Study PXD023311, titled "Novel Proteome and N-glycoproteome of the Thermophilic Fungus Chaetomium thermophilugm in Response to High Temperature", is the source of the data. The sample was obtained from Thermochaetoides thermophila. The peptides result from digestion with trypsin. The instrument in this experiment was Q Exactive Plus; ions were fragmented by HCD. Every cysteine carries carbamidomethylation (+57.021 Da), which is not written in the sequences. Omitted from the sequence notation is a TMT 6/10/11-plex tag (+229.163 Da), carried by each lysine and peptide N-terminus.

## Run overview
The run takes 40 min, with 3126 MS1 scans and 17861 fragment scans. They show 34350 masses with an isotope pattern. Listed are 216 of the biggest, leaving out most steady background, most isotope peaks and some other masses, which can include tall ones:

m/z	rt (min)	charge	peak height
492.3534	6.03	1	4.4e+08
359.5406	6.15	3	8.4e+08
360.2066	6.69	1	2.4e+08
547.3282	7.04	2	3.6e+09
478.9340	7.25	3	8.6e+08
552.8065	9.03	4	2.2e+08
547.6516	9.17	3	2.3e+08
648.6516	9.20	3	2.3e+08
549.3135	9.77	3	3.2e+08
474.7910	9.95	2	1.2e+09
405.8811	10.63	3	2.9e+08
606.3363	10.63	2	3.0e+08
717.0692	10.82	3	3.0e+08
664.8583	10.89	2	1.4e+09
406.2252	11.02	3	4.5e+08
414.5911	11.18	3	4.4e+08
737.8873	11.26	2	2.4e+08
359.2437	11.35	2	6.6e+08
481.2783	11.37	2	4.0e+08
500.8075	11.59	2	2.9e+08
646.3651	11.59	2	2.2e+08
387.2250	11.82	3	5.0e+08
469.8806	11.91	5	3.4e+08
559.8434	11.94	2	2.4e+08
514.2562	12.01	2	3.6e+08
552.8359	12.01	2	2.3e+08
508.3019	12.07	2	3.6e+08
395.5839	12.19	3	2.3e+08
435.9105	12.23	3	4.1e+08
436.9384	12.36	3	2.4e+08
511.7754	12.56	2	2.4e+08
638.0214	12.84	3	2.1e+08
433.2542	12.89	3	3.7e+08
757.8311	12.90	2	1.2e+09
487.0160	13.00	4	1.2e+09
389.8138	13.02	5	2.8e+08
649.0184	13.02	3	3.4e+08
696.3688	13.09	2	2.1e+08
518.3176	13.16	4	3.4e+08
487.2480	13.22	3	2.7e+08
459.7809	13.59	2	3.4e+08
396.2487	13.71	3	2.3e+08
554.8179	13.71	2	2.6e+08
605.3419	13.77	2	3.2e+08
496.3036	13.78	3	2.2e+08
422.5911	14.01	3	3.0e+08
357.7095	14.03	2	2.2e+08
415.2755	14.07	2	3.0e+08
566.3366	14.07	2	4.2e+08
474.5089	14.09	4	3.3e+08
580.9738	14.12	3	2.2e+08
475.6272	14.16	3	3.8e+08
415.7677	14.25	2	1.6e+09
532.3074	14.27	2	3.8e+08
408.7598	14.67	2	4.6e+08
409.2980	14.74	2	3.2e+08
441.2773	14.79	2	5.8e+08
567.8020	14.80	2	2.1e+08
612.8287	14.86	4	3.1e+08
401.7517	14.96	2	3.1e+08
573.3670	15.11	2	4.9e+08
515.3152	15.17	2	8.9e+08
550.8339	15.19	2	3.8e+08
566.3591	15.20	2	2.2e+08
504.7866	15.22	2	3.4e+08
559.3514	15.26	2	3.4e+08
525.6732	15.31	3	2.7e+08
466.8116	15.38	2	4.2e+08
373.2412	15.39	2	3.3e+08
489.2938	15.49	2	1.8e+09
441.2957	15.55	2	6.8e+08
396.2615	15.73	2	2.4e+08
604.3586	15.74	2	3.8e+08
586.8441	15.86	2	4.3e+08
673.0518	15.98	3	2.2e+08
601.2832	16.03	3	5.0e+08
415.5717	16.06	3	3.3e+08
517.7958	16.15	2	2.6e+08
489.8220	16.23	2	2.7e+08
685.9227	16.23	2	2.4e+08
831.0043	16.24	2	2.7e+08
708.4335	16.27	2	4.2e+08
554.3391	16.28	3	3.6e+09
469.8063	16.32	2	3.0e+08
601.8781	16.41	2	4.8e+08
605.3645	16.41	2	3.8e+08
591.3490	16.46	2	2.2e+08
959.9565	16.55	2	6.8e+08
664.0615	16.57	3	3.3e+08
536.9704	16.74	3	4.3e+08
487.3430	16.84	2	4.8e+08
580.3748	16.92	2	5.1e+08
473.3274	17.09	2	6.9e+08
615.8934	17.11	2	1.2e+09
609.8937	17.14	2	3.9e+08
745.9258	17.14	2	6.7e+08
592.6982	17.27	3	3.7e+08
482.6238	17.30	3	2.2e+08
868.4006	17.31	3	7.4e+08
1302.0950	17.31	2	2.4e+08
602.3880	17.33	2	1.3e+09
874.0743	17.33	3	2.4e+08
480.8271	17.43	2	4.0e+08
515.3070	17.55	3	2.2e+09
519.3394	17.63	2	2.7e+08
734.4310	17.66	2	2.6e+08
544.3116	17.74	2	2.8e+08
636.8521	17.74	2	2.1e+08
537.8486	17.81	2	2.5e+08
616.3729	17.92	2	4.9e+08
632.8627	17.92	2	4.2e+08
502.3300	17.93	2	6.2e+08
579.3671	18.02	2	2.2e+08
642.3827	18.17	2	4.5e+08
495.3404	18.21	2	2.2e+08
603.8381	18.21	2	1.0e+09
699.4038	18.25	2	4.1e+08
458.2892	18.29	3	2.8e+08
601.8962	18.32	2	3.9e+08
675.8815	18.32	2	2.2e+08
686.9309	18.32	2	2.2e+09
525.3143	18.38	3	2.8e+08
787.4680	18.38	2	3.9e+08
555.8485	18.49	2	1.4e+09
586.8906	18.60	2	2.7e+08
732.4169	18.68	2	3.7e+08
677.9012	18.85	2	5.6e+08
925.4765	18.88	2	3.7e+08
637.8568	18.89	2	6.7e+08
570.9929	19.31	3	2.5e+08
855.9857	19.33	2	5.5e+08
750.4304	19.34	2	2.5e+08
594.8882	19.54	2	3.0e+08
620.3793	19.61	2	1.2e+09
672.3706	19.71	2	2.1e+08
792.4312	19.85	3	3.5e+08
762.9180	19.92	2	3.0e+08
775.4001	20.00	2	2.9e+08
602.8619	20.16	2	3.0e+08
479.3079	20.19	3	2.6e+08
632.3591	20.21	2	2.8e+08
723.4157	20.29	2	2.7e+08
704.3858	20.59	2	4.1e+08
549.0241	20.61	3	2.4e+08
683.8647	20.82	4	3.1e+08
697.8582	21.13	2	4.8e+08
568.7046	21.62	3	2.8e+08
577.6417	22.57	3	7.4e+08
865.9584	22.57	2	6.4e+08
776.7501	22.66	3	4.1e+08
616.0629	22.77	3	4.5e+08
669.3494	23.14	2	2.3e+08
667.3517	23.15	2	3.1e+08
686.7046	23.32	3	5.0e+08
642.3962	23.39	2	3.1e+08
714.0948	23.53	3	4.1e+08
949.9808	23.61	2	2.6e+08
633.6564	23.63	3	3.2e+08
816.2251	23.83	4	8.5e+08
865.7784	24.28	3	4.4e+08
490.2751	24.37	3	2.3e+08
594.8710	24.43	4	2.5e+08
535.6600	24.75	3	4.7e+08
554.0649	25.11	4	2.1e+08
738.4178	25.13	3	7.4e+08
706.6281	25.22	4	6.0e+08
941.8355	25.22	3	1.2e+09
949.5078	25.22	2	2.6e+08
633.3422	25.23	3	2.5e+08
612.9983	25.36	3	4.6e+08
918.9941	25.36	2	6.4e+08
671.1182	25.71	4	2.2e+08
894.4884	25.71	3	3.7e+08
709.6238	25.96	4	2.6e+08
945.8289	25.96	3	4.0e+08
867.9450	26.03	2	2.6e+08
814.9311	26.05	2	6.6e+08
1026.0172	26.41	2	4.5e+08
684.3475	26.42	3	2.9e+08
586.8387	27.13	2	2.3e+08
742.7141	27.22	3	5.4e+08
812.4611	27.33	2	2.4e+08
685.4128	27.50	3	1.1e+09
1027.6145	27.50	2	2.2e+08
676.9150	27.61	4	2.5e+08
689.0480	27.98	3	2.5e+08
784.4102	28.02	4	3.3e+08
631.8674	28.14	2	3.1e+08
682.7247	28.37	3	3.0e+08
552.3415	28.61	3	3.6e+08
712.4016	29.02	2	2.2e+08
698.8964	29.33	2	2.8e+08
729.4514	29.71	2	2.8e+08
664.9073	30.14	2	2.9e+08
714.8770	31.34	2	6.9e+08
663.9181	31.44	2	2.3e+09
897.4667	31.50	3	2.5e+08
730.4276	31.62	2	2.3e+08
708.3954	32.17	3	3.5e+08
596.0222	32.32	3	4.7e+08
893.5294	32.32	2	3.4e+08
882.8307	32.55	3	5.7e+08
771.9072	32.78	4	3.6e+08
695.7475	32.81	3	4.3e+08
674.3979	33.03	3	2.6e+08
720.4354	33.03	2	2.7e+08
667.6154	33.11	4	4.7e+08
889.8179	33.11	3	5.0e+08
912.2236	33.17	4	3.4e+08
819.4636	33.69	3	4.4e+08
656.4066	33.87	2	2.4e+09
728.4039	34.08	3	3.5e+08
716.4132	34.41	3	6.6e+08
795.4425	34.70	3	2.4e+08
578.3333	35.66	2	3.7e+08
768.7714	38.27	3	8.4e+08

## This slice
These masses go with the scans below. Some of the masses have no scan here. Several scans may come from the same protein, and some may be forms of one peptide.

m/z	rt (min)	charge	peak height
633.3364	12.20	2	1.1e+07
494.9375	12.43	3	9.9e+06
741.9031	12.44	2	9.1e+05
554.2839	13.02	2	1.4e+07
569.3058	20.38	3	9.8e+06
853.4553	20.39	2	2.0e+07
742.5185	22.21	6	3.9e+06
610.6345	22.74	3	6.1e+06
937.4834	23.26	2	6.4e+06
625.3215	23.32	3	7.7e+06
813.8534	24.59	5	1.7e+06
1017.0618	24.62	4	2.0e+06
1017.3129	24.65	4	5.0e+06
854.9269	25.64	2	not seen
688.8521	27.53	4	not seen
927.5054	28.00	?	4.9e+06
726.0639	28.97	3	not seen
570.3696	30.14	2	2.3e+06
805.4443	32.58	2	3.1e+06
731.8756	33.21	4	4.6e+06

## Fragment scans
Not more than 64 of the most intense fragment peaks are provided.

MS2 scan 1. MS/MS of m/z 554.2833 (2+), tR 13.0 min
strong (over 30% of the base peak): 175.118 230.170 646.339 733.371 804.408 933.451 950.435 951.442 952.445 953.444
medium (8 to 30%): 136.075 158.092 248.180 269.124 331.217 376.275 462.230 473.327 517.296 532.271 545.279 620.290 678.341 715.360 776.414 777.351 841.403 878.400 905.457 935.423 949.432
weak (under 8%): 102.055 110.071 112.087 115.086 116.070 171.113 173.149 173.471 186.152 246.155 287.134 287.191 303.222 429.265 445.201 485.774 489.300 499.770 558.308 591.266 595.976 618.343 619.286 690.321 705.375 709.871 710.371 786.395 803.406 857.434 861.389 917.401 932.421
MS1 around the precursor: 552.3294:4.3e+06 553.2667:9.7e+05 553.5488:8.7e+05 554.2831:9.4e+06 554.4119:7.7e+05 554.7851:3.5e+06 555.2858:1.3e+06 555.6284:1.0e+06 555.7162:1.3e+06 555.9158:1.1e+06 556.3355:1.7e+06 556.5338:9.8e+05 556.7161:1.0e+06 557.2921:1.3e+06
Putative IDs:
  TWESAER | 0.99
Protein: Nudix hydrolase domain-containing protein (CTHT_0004250, G0RZU6, Chaetomium thermophilum)
Peak assignments: immonium E at 102.055, immonium R-NH3 at 112.087, y1-NH3 at 158.092, y1 at 175.118, tag ion at 230.170, y2-NH3 at 287.134, a1 at 303.222, b1 at 331.217, y4-NH3 at 445.201, y4 at 462.230, a2 at 489.300, b2 at 517.296, p-H2O++ at 545.279, a3 at 618.343, b3 at 646.339, a4 at 705.375, b4-H2O at 715.360, b4 at 733.371, a5 at 776.414, y6 at 777.351, b5-H2O at 786.395, b5 at 804.408, a6 at 905.457, b6 at 933.451

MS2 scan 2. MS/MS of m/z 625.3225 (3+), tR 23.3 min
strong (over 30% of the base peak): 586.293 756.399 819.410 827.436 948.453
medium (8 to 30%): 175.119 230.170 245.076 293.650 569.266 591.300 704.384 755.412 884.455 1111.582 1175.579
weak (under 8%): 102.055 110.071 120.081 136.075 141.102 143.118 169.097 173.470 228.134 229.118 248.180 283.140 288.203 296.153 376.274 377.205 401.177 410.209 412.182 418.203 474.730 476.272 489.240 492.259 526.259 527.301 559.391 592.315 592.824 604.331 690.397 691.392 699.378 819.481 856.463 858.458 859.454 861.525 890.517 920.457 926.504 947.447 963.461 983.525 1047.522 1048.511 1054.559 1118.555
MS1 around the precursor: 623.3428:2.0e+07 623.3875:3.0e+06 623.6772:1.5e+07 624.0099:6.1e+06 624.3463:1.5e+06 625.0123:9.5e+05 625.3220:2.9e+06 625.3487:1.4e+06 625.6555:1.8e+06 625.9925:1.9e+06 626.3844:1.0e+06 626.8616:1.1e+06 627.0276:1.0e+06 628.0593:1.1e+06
Putative IDs:
  M(ox)VDLDEVAGIPANER | 0.99
Protein: Endonuclease/exonuclease/phosphatase domain-containing protein (CTHT_0064350, G0SEN2, Chaetomium thermophilum)
Peak assignments: immonium E at 102.055, int(PA-CO) at 141.102, int(PA) at 169.097, y1 at 175.119, int(VAG) at 228.134, int(DL) at 229.118, tag ion at 230.170, int(DE) at 245.076, int(PAN) at 283.140, y5++ at 293.650, b1 at 377.205, y3-NH3 at 401.177, int(PANE) at 412.182, y3 at 418.203, b2 at 476.272, y4 at 489.240, b3-CH4SO at 527.301, y5-NH3 at 569.266, y5 at 586.293, b3 at 591.300, y6 at 699.378, b4 at 704.384, b5-CH4SO at 755.412, y7 at 756.399, b5 at 819.410, y8 at 827.436, b6-CH4SO at 884.455, a6 at 920.457, y9 at 926.504, b6 at 948.453, b7-CH4SO at 983.525, b7 at 1047.522, b8-CH4SO at 1054.559, b9-CH4SO at 1111.582, b8 at 1118.555, b9 at 1175.579

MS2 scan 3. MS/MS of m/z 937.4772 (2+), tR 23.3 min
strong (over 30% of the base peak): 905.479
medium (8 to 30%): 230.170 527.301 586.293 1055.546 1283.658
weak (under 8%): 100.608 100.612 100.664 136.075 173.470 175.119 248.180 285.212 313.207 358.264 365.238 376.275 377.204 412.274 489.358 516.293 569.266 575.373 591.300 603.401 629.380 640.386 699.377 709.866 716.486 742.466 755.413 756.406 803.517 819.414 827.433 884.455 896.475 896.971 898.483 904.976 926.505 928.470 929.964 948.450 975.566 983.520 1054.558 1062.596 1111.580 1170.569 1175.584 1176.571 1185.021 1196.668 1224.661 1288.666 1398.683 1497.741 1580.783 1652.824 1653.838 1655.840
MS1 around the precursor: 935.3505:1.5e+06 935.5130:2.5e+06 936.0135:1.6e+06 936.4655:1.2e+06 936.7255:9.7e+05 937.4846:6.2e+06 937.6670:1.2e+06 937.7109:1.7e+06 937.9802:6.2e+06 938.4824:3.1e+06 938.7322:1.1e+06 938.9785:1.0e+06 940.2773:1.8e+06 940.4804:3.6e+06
Same neutral mass as scan 2, at another charge and at about the same time. Shared peaks include that scan's b6, b9, y1, y5, y6, y7, y8 and y9.
Putative IDs:
  M(ox)VDLDEVAGIPANER | 0.99
Protein: Endonuclease/exonuclease/phosphatase domain-containing protein (CTHT_0064350, G0SEN2, Chaetomium thermophilum)
Peak assignments: y1 at 175.119, tag ion at 230.170, b1 at 377.204, b2-CH4SO at 412.274, b3-CH4SO at 527.301, y5-NH3 at 569.266, y5 at 586.293, b3 at 591.300, b4-CH4SO at 640.386, y6 at 699.377, b5-CH4SO at 755.413, y7 at 756.406, b5 at 819.414, y8 at 827.433, b6-CH4SO at 884.455, p-CH4SO++ at 905.479, y9 at 926.505, p-H2O++ at 928.470, b6 at 948.450, b7-CH4SO at 983.520, b8-CH4SO at 1054.558, y10 at 1055.546, b9-CH4SO at 1111.580, y11 at 1170.569, b9 at 1175.584, b10-CH4SO at 1224.661, y12 at 1283.658, b10 at 1288.666, y13 at 1398.683, y14 at 1497.741

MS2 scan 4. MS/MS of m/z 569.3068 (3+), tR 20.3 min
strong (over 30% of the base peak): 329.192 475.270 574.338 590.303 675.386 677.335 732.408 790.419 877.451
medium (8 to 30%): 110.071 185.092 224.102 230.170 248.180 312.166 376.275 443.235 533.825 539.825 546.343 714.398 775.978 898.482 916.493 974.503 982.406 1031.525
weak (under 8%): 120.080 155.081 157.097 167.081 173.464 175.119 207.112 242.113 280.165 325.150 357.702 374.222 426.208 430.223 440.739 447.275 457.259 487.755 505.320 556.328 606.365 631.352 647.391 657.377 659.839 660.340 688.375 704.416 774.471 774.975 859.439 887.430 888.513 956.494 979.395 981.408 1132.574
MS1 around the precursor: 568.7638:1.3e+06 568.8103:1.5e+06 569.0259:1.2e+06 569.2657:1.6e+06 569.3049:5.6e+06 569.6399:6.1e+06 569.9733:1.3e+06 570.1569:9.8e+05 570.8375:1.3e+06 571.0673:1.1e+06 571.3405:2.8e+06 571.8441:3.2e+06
Putative IDs:
  GSTVTGPSLSFNPGR | 0.99
Protein: Endonuclease/exonuclease/phosphatase domain-containing protein (CTHT_0064350, G0SEN2, Chaetomium thermophilum)
Peak assignments: immonium F at 120.080, int(GP) at 155.081, int(PS-CO) at 157.097, int(PS-H2O) at 167.081, y1 at 175.119, int(PS) at 185.092, int(GPS-H2O) at 224.102, tag ion at 230.170, int(GPS) at 242.113, y3-NH3 at 312.166, y3 at 329.192, b2 at 374.222, y4-NH3 at 426.208, y8-H2O++ at 430.223, y4 at 443.235, a3 at 447.275, b3-H2O at 457.259, b3 at 475.270, y9++ at 487.755, a4 at 546.343, b4-H2O at 556.328, b4 at 574.338, y5 at 590.303, a5 at 647.391, b5-H2O at 657.377, b5 at 675.386, y6 at 677.335, a6 at 704.416, b6-H2O at 714.398, b6 at 732.408, y7 at 790.419, y8-H2O at 859.439, y8 at 877.451, b8-H2O at 898.482, b8 at 916.493, y9-H2O at 956.494, y9 at 974.503, y10 at 1031.525, y11 at 1132.574

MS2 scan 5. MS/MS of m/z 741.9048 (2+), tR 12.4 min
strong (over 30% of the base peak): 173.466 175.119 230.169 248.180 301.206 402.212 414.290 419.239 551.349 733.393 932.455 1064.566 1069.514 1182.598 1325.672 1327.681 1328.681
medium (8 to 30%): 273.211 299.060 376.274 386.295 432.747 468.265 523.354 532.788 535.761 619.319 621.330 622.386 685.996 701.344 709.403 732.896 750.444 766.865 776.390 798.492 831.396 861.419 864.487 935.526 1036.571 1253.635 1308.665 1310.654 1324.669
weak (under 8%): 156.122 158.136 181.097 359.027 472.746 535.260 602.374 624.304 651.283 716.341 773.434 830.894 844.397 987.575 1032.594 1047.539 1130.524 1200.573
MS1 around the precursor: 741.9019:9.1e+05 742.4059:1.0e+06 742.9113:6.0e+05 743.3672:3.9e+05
Putative IDs:
  ALHAQNAEPFR | 0.99
Protein: Putative rho1 guanine nucleotide exchange factor (CTHT_0013450, G0S1F9, Chaetomium thermophilum)
Peak assignments: y1 at 175.119, tag ion at 230.169, a1 at 273.211, b1 at 301.206, a2 at 386.295, y3-NH3 at 402.212, b2 at 414.290, y3 at 419.239, b6++ at 432.747, b7++ at 468.265, a3 at 523.354, b8++ at 532.788, y9++ at 535.260, b3 at 551.349, y5 at 619.319, b4 at 622.386, y6-NH3 at 716.341, p-H2O++ at 732.896, p-NH3++ at 733.393, b5 at 750.444, y7-NH3 at 844.397, y7 at 861.419, b6 at 864.487, y8 at 932.455, b7 at 935.526, a8 at 1036.571, b8-NH3 at 1047.539, b8 at 1064.566, y9 at 1069.514, y10 at 1182.598

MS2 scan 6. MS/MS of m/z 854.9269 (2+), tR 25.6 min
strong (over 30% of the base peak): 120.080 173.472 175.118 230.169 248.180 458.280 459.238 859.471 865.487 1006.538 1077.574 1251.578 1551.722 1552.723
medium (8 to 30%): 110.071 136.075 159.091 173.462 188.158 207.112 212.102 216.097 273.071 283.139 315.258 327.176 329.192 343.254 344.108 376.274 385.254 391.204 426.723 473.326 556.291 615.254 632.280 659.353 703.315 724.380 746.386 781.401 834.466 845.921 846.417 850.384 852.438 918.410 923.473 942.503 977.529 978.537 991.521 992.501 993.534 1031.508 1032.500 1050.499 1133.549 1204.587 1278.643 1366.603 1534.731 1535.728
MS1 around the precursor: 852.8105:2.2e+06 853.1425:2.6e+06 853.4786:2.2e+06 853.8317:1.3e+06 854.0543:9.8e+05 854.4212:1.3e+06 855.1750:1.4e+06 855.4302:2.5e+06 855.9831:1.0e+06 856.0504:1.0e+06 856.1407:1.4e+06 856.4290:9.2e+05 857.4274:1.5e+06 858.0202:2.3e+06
Putative IDs:
  LDSNSLFAPNMDR | 0.99
Protein: Phosphoglycerate mutase family-like protein (CTHT_0044310, G0S927, Chaetomium thermophilum)
Peak assignments: immonium F at 120.080, y1 at 175.118, tag ion at 230.169, int(APN) at 283.139, a1 at 315.258, b1 at 343.254, b2 at 458.280, y5-NH3 at 615.254, y5 at 632.280, b4 at 659.353, y6 at 703.315, b5 at 746.386, p-H2O++ at 845.921, p-NH3++ at 846.417, y7 at 850.384, b6 at 859.471, a7 at 978.537, b7 at 1006.538, y9-H2O at 1032.500, y9 at 1050.499, b8 at 1077.574, y11 at 1251.578, y12 at 1366.603, b12 at 1534.731, b12 M+1 at 1535.728

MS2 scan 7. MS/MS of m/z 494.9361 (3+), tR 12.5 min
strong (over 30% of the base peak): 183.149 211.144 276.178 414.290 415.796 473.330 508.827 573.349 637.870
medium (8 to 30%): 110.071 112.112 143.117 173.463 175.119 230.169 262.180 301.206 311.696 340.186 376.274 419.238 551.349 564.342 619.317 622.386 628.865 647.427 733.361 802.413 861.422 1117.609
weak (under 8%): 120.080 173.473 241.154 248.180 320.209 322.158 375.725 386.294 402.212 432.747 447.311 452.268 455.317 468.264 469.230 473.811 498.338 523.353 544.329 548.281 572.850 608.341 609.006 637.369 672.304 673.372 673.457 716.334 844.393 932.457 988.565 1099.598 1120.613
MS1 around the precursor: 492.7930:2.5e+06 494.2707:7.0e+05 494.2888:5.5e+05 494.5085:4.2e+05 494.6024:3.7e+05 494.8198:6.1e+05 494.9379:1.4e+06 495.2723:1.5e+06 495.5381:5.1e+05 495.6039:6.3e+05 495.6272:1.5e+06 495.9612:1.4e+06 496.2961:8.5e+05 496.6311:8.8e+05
Same neutral mass as scan 5, in a different charge state and at about the same time. The peaks in common include scan 5's b4, b6++, b7++, y1, y3, y5, y7 and y8.
Putative IDs:
  ALHAQNAEPFR | 0.99
Protein: Putative rho1 guanine nucleotide exchange factor (CTHT_0013450, G0S1F9, Chaetomium thermophilum)
Peak assignments: immonium H at 110.071, immonium F at 120.080, y1 at 175.119, tag ion at 230.169, b3++ at 276.178, b1 at 301.206, b4++ at 311.696, b5++ at 375.725, a2 at 386.294, y3-NH3 at 402.212, b2 at 414.290, y3 at 419.238, b6++ at 432.747, b7++ at 468.264, a3 at 523.353, y4 at 548.281, b3 at 551.349, y5 at 619.317, b4 at 622.386, y6-NH3 at 716.334, y6 at 733.361, y7-NH3 at 844.393, y7 at 861.422, y8 at 932.457

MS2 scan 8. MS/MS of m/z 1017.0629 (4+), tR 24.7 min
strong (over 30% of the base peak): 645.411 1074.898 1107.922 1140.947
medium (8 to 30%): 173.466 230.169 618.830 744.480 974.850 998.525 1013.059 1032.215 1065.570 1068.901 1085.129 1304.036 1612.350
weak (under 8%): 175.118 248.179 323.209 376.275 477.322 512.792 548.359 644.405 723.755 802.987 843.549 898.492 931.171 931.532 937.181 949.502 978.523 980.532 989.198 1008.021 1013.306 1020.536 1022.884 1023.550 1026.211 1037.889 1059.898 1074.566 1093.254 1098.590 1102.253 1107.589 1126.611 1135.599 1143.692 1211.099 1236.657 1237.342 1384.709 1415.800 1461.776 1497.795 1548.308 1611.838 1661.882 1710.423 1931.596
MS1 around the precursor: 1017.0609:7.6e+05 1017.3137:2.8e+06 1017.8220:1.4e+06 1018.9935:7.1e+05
Putative IDs:
  QAYLYRPDVISLYKPNQGGANDATQVVPATK | 0.90
Protein: Endonuclease/exonuclease/phosphatase domain-containing protein (CTHT_0064350, G0SEN2, Chaetomium thermophilum)
Peak assignments: tag ion at 230.169, y4++ at 323.209, y1 at 376.275, y2 at 477.322, b6++ at 512.792, y3 at 548.359, b8++ at 618.830, y4 at 645.411, b14+++ at 723.755, y5 at 744.480, y6 at 843.549, b20+++ at 898.492, b22+++ at 974.850, b23+++ at 998.525, b24+++ at 1032.215, b25+++ at 1074.898, b14++ at 1085.129, b26+++ at 1107.922, b27+++ at 1140.947, y9 at 1143.692, b8 at 1236.657, b22++ at 1461.776, b25++ at 1611.838, b25++ M+1 at 1612.350

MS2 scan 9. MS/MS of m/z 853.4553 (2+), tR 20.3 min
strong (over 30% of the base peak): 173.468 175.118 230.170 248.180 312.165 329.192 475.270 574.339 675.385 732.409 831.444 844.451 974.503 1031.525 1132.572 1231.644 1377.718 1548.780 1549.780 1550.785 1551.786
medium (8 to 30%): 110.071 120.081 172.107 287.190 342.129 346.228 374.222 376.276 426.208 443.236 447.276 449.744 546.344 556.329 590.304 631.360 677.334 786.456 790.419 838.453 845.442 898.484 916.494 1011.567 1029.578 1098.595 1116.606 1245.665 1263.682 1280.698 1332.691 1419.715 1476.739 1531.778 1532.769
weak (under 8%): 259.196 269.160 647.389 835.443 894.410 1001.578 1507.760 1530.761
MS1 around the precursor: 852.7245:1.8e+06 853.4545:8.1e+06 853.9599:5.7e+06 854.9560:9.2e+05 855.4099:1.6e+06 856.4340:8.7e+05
Same neutral mass as scan 4, in a different charge state and at about the same time. The peaks in common include scan 4's y3, y4, y5, y6, y7, y9, y10 and y11.
Putative IDs:
  GSTVTGPSLSFNPGR | 0.99
Protein: Endonuclease/exonuclease/phosphatase domain-containing protein (CTHT_0064350, G0SEN2, Chaetomium thermophilum)
Peak assignments: immonium F at 120.081, y1 at 175.118, tag ion at 230.170, a1 at 259.196, b1 at 287.190, y3-NH3 at 312.165, y3 at 329.192, a2 at 346.228, b2 at 374.222, y4-NH3 at 426.208, y4 at 443.236, a3 at 447.276, b3 at 475.270, a4 at 546.344, b4-H2O at 556.329, b4 at 574.339, y5 at 590.304, a5 at 647.389, b5 at 675.385, y6 at 677.334, b6 at 732.409, y7 at 790.419, p-H2O++ at 844.451, b8-H2O at 898.484, b8 at 916.494, y9 at 974.503, a9 at 1001.578, b9-H2O at 1011.567, b9 at 1029.578, y10 at 1031.525, b10-H2O at 1098.595, b10 at 1116.606, y11 at 1132.572, y12 at 1231.644, b11-H2O at 1245.665, b11 at 1263.682, y13 at 1332.691, b12 at 1377.718, y14 at 1419.715, b14 at 1531.778, b14 M+1 at 1532.769

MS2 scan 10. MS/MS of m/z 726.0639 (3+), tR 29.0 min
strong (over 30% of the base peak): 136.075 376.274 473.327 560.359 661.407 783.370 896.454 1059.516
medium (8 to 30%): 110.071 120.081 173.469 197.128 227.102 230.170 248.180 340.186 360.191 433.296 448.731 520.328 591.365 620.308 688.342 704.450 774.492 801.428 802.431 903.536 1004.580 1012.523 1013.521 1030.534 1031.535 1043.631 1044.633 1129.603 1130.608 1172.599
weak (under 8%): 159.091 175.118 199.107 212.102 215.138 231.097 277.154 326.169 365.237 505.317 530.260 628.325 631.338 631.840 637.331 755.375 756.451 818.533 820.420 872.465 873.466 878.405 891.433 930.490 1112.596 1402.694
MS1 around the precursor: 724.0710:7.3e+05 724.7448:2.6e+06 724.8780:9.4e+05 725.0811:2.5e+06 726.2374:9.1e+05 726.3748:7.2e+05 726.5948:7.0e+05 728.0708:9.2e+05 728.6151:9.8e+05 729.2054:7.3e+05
Putative IDs:
  SSESYIYLTEITSPK | 0.99
Protein: Endonuclease/exonuclease/phosphatase domain-containing protein (CTHT_0064350, G0SEN2, Chaetomium thermophilum)
Peak assignments: immonium Y at 136.075, int(LT-H2O) at 197.128, int(LT) at 215.138, tag ion at 230.170, int(TE) at 231.097, int(YI) at 277.154, y1 at 376.274, y2 at 473.327, y3 at 560.359, b4 at 620.308, y4 at 661.407, a5 at 755.375, y5 at 774.492, b5 at 783.370, b6 at 896.454, y6 at 903.536, y14++ at 930.490, y7 at 1004.580, b7 at 1059.516, b8 at 1172.599, b10 at 1402.694
Probably mixed in: TNQDLAGTVPELLASGK (3+, m/z 724.75): y2 at 433.296, y3 at 520.328, y4 at 591.365, b4 at 688.342, y5 at 704.450, b5 at 801.428, b6 at 872.465, b8 at 1030.534, y8 at 1043.631, b9 at 1129.603

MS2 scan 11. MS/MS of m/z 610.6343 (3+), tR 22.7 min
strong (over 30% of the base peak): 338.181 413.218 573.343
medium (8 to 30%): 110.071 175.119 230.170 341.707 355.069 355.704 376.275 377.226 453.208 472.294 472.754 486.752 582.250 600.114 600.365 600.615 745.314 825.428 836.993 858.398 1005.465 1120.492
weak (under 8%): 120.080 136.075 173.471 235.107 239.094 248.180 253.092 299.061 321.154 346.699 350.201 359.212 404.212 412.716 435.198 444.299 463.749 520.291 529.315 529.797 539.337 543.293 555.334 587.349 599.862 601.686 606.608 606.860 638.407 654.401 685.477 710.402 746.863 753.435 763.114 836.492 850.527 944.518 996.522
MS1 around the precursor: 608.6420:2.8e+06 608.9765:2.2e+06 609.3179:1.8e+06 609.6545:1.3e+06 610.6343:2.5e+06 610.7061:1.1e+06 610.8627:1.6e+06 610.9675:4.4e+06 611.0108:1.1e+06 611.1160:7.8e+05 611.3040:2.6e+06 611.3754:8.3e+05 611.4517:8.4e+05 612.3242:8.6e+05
Putative IDs:
  EITHDFLYEN(deam)YR | 0.99
Protein: Septin-type G domain-containing protein (CTHT_0011000, G0S0R8, Chaetomium thermophilum)
Peak assignments: immonium H at 110.071, immonium F at 120.080, immonium Y at 136.075, y1 at 175.119, tag ion at 230.170, int(HD) at 253.092, y2-NH3 at 321.154, y2 at 338.181, b4-H2O++ at 346.699, b4++ at 355.704, b1 at 359.212, b5-H2O++ at 404.212, b5++ at 413.218, y3-H2O at 435.198, a2 at 444.299, y3 at 453.208, b2 at 472.294, b6++ at 486.752, b7++ at 543.293, b3-H2O at 555.334, b3 at 573.343, y4 at 582.250, b4 at 710.402, y5 at 745.314, b10++ at 746.863, b5 at 825.428, y6 at 858.398, y7 at 1005.465, y8 at 1120.492

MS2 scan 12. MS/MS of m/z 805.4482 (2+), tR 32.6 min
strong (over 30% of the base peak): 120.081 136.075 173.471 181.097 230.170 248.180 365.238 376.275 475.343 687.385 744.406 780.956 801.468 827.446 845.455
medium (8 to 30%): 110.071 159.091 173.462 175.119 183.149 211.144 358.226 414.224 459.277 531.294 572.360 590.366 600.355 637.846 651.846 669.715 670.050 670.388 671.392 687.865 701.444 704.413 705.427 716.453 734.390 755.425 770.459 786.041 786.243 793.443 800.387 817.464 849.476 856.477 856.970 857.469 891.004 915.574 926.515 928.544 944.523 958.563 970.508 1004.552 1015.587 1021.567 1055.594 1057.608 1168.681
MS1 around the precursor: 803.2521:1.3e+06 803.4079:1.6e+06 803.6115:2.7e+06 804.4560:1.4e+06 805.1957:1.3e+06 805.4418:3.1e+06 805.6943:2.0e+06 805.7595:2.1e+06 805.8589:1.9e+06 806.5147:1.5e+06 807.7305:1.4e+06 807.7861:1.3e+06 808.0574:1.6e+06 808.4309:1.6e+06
Putative IDs: unassigned

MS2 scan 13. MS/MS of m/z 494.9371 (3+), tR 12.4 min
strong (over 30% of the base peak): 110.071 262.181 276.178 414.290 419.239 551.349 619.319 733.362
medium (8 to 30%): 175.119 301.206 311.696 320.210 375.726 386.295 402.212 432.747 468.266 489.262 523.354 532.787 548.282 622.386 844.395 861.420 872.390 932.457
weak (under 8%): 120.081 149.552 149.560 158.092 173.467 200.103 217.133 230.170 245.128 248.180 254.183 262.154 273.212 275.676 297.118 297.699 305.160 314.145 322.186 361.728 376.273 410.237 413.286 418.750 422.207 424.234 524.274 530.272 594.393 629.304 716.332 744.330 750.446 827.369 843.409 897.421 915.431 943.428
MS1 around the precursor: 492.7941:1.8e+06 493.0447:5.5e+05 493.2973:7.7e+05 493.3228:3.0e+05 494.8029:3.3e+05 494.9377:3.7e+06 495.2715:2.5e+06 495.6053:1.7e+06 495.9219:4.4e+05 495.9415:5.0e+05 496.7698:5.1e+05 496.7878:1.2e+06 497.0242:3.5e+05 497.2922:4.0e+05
Same precursor as scan 7 and at about the same time. The peaks in common include scan 7's b7++, y1, y3, y4, y5, y6, y7 and y8.
Putative IDs:
  ALHAQNAEPFR | 0.99
Protein: Putative rho1 guanine nucleotide exchange factor (CTHT_0013450, G0S1F9, Chaetomium thermophilum)
Peak assignments: immonium H at 110.071, immonium F at 120.081, y1-NH3 at 158.092, y1 at 175.119, int(AQ) at 200.103, int(PF-CO) at 217.133, tag ion at 230.170, int(PF) at 245.128, a1 at 273.212, b3++ at 276.178, b1 at 301.206, y2-NH3 at 305.160, b4++ at 311.696, int(AQN) at 314.145, y2 at 322.186, b5++ at 375.726, a2 at 386.295, y3-NH3 at 402.212, b2 at 414.290, y3 at 419.239, y7-H2O++ at 422.207, b6-NH3++ at 424.234, b6++ at 432.747, b7++ at 468.266, p-NH3+++ at 489.262, a3 at 523.354, b8-NH3++ at 524.274, y4-H2O at 530.272, b8++ at 532.787, y4 at 548.282, b3 at 551.349, a4 at 594.393, y5 at 619.319, b4 at 622.386, y6-NH3 at 716.332, y6 at 733.362, b5 at 750.446, y7-H2O at 843.409, y7-NH3 at 844.395, y7 at 861.420, y8-NH3 at 915.431, y8 at 932.457

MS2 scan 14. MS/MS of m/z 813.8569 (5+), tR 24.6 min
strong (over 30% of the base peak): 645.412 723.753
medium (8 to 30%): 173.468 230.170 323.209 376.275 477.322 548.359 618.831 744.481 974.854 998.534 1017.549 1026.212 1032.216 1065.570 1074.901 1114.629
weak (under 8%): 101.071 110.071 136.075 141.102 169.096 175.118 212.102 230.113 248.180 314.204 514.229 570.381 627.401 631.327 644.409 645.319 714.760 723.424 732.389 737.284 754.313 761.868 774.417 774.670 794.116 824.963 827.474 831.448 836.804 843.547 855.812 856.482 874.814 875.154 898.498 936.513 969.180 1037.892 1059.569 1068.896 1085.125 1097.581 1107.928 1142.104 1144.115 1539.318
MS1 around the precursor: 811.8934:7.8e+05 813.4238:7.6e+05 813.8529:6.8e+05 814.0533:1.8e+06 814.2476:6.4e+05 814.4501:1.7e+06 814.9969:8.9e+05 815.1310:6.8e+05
Same neutral mass as scan 8, at another charge and at about the same time. Recurring here: that scan's b26+++, y1, y2, y3, y4, y4++, y5 and y6.
Putative IDs:
  QAYLYRPDVISLYKPNQGGANDATQVVPATK | 0.90
Protein: Endonuclease/exonuclease/phosphatase domain-containing protein (CTHT_0064350, G0SEN2, Chaetomium thermophilum)
Peak assignments: immonium Q at 101.071, immonium Y at 136.075, int(PA-CO) at 141.102, int(PA) at 169.096, int(PN) at 212.102, int(TQ) at 230.113, tag ion at 230.170, y4-H2O++ at 314.204, y4++ at 323.209, y1 at 376.275, y2 at 477.322, y3 at 548.359, b8++ at 618.831, y4-H2O at 627.401, y4 at 645.412, b14+++ at 723.753, y5 at 744.481, b16+++ at 794.116, b12++ at 824.963, b17+++ at 836.804, y6 at 843.547, b18+++ at 855.812, b19+++ at 874.814, b19+++ M+1 at 875.154, b20+++ at 898.498, b21+++ at 936.513, b22+++ at 974.854, b23+++ at 998.534, b24+++ at 1032.216, b25+++ at 1074.901, b14++ at 1085.125, b26+++ at 1107.928, b24-NH3++ at 1539.318

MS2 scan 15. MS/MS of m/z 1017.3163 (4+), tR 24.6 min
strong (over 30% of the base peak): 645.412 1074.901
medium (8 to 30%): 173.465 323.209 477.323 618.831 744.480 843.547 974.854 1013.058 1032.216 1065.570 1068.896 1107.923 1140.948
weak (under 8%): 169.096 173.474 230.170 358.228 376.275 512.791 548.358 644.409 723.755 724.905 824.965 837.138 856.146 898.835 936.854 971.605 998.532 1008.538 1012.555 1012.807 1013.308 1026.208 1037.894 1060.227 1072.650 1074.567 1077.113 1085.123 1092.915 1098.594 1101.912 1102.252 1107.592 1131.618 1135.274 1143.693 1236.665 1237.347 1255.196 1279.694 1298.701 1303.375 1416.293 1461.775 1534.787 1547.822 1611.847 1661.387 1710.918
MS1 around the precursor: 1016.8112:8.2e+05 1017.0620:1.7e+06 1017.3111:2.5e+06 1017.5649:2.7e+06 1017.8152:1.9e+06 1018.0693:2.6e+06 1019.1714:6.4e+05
Putative IDs:
  QAYLYRPDVISLYKPNQGGANDATQVVPATK as its M+1 isotope | 0.99
Protein: Endonuclease/exonuclease/phosphatase domain-containing protein (CTHT_0064350, G0SEN2, Chaetomium thermophilum)
Peak assignments: int(PA) at 169.096, tag ion at 230.170, y4++ at 323.209, b1 at 358.228, y1 at 376.275, y2 at 477.323, b6++ at 512.791, y3 at 548.358, b8++ at 618.831, y4 at 645.412, b14+++ at 723.755, b10++ at 724.905, y5 at 744.480, b12++ at 824.965, y6 at 843.547, y7 at 971.605, b22+++ at 974.854, b23+++ at 998.532, p-H2O++++ at 1012.555, p-NH3++++ at 1012.807, p-NH3++++ M+1 at 1013.058, p-NH3++++ M+2 at 1013.308, b24+++ at 1032.216, y8 at 1072.650, b25+++ at 1074.901, b14++ at 1085.123, b26+++ at 1107.923, b27+++ at 1140.948, y9 at 1143.693, b8 at 1236.665, b22++ at 1461.775, b24++ at 1547.822, b25++ at 1611.847, b26++ at 1661.387, b27++ at 1710.918

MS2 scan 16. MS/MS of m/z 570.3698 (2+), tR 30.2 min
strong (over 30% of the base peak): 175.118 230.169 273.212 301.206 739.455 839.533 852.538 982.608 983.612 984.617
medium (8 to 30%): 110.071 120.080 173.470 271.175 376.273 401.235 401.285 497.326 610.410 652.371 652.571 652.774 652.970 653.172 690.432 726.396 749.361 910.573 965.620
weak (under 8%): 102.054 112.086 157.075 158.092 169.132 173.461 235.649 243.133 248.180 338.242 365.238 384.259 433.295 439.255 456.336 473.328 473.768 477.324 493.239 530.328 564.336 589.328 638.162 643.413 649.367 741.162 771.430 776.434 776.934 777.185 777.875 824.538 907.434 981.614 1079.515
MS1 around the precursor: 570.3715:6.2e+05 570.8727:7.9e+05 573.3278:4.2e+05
Putative IDs:
  APVLELLR | 0.99
Protein: Nucleoporin NUP188 (NUP188, G0SFH5, Chaetomium thermophilum)
Peak assignments: immonium E at 102.054, immonium R-NH3 at 112.086, y1-NH3 at 158.092, y1 at 175.118, tag ion at 230.169, int(LE) at 243.133, y2-NH3 at 271.175, a1 at 273.212, b1 at 301.206, y3-NH3 at 384.259, y3 at 401.285, int(PVLE) at 439.255, b3 at 497.326, y4 at 530.328, b4 at 610.410, y5 at 643.413, b5 at 739.455, a6 at 824.538, y7 at 839.533, b6 at 852.538, b7 at 965.620

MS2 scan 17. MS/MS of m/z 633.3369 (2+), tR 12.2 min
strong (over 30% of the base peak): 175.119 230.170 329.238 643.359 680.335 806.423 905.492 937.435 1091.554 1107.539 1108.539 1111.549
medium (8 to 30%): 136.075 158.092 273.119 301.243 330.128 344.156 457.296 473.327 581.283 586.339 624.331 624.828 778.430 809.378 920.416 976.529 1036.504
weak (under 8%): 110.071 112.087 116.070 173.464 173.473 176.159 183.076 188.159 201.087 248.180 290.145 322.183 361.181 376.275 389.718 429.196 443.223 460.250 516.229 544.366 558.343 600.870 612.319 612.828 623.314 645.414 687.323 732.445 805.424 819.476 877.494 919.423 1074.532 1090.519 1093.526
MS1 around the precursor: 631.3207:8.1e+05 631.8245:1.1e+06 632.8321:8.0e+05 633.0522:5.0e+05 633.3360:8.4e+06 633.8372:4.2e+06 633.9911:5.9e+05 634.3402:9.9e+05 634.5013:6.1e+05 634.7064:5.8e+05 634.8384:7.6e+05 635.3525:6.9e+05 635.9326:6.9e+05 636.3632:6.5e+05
Putative IDs:
  VQEGYVADR | 0.99
Protein: D-aminoacyl-tRNA deacylase (CTHT_0046160, G0S9K0, Chaetomium thermophilum)
Peak assignments: immonium R-NH3 at 112.087, immonium Y at 136.075, y1-NH3 at 158.092, y1 at 175.119, tag ion at 230.170, y2-NH3 at 273.119, y2 at 290.145, a1 at 301.243, b1 at 329.238, y3-NH3 at 344.156, y3 at 361.181, y4-NH3 at 443.223, b2 at 457.296, y4 at 460.250, a3 at 558.343, b3 at 586.339, y5 at 623.314, p-H2O++ at 624.331, p-NH3++ at 624.828, b4 at 643.359, y6 at 680.335, a5 at 778.430, b5 at 806.423, y7 at 809.378, a6 at 877.494, b6 at 905.492, y8-H2O at 919.423, y8-NH3 at 920.416, y8 at 937.435, b7 at 976.529, b8-NH3 at 1074.532, b8 at 1091.554

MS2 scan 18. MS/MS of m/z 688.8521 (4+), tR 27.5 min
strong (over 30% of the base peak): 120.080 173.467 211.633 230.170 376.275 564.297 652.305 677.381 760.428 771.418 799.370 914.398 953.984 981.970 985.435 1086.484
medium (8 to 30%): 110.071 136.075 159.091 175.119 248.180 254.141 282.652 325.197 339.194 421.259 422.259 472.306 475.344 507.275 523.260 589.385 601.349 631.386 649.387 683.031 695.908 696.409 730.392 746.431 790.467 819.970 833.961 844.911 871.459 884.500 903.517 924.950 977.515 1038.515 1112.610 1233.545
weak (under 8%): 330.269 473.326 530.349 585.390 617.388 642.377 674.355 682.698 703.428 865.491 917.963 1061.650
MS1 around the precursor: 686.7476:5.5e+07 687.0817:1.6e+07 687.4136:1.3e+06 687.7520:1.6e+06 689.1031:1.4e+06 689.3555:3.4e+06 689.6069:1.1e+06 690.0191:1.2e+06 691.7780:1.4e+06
Putative IDs: no confident match

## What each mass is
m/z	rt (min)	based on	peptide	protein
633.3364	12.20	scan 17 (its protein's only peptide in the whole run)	VQEGYVADR	D-aminoacyl-tRNA deacylase (G0S9K0) (rests on one peptide)
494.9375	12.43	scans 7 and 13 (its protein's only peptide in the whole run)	ALHAQNAEPFR	Putative rho1 guanine nucleotide exchange factor (G0S1F9) (rests on one peptide)
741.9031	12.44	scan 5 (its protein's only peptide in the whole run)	ALHAQNAEPFR	Putative rho1 guanine nucleotide exchange factor (G0S1F9) (rests on one peptide)
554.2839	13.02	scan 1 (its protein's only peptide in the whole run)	TWESAER	Nudix hydrolase domain-containing protein (G0RZU6) (rests on one peptide)
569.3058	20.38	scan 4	GSTVTGPSLSFNPGR	Endonuclease/exonuclease/phosphatase domain-containing protein (G0SEN2)
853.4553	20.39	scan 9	GSTVTGPSLSFNPGR	Endonuclease/exonuclease/phosphatase domain-containing protein (G0SEN2)
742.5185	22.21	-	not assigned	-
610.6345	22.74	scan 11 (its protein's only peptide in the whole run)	EITHDFLYEN(deam)YR	Septin-type G domain-containing protein (G0S0R8) (rests on one peptide)
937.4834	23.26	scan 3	M(ox)VDLDEVAGIPANER	Endonuclease/exonuclease/phosphatase domain-containing protein (G0SEN2)
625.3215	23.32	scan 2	M(ox)VDLDEVAGIPANER	Endonuclease/exonuclease/phosphatase domain-containing protein (G0SEN2)
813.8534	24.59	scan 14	QAYLYRPDVISLYKPNQGGANDATQVVPATK	Endonuclease/exonuclease/phosphatase domain-containing protein (G0SEN2)
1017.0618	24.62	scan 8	QAYLYRPDVISLYKPNQGGANDATQVVPATK	Endonuclease/exonuclease/phosphatase domain-containing protein (G0SEN2)
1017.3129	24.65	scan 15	QAYLYRPDVISLYKPNQGGANDATQVVPATK as its M+1 isotope	Endonuclease/exonuclease/phosphatase domain-containing protein (G0SEN2)
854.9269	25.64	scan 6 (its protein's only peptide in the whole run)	LDSNSLFAPNMDR	Phosphoglycerate mutase family-like protein (G0S927) (rests on one peptide)
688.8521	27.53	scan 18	not assigned	-
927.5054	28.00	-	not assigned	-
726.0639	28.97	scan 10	SSESYIYLTEITSPK	Endonuclease/exonuclease/phosphatase domain-containing protein (G0SEN2)
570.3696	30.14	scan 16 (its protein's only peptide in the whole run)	APVLELLR	NUP188 (rests on one peptide)
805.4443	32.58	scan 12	not assigned	-
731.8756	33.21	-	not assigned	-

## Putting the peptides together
- Scans 2, 3, 4, 8, 9, 10, 14 and 15: 4 peptides of Endonuclease/exonuclease/phosphatase domain-containing protein (CTHT_0064350, G0SEN2, Chaetomium thermophilum). These scans cover residues 101-115, 390-420, 423-437 and 543-557 of its 616 residues.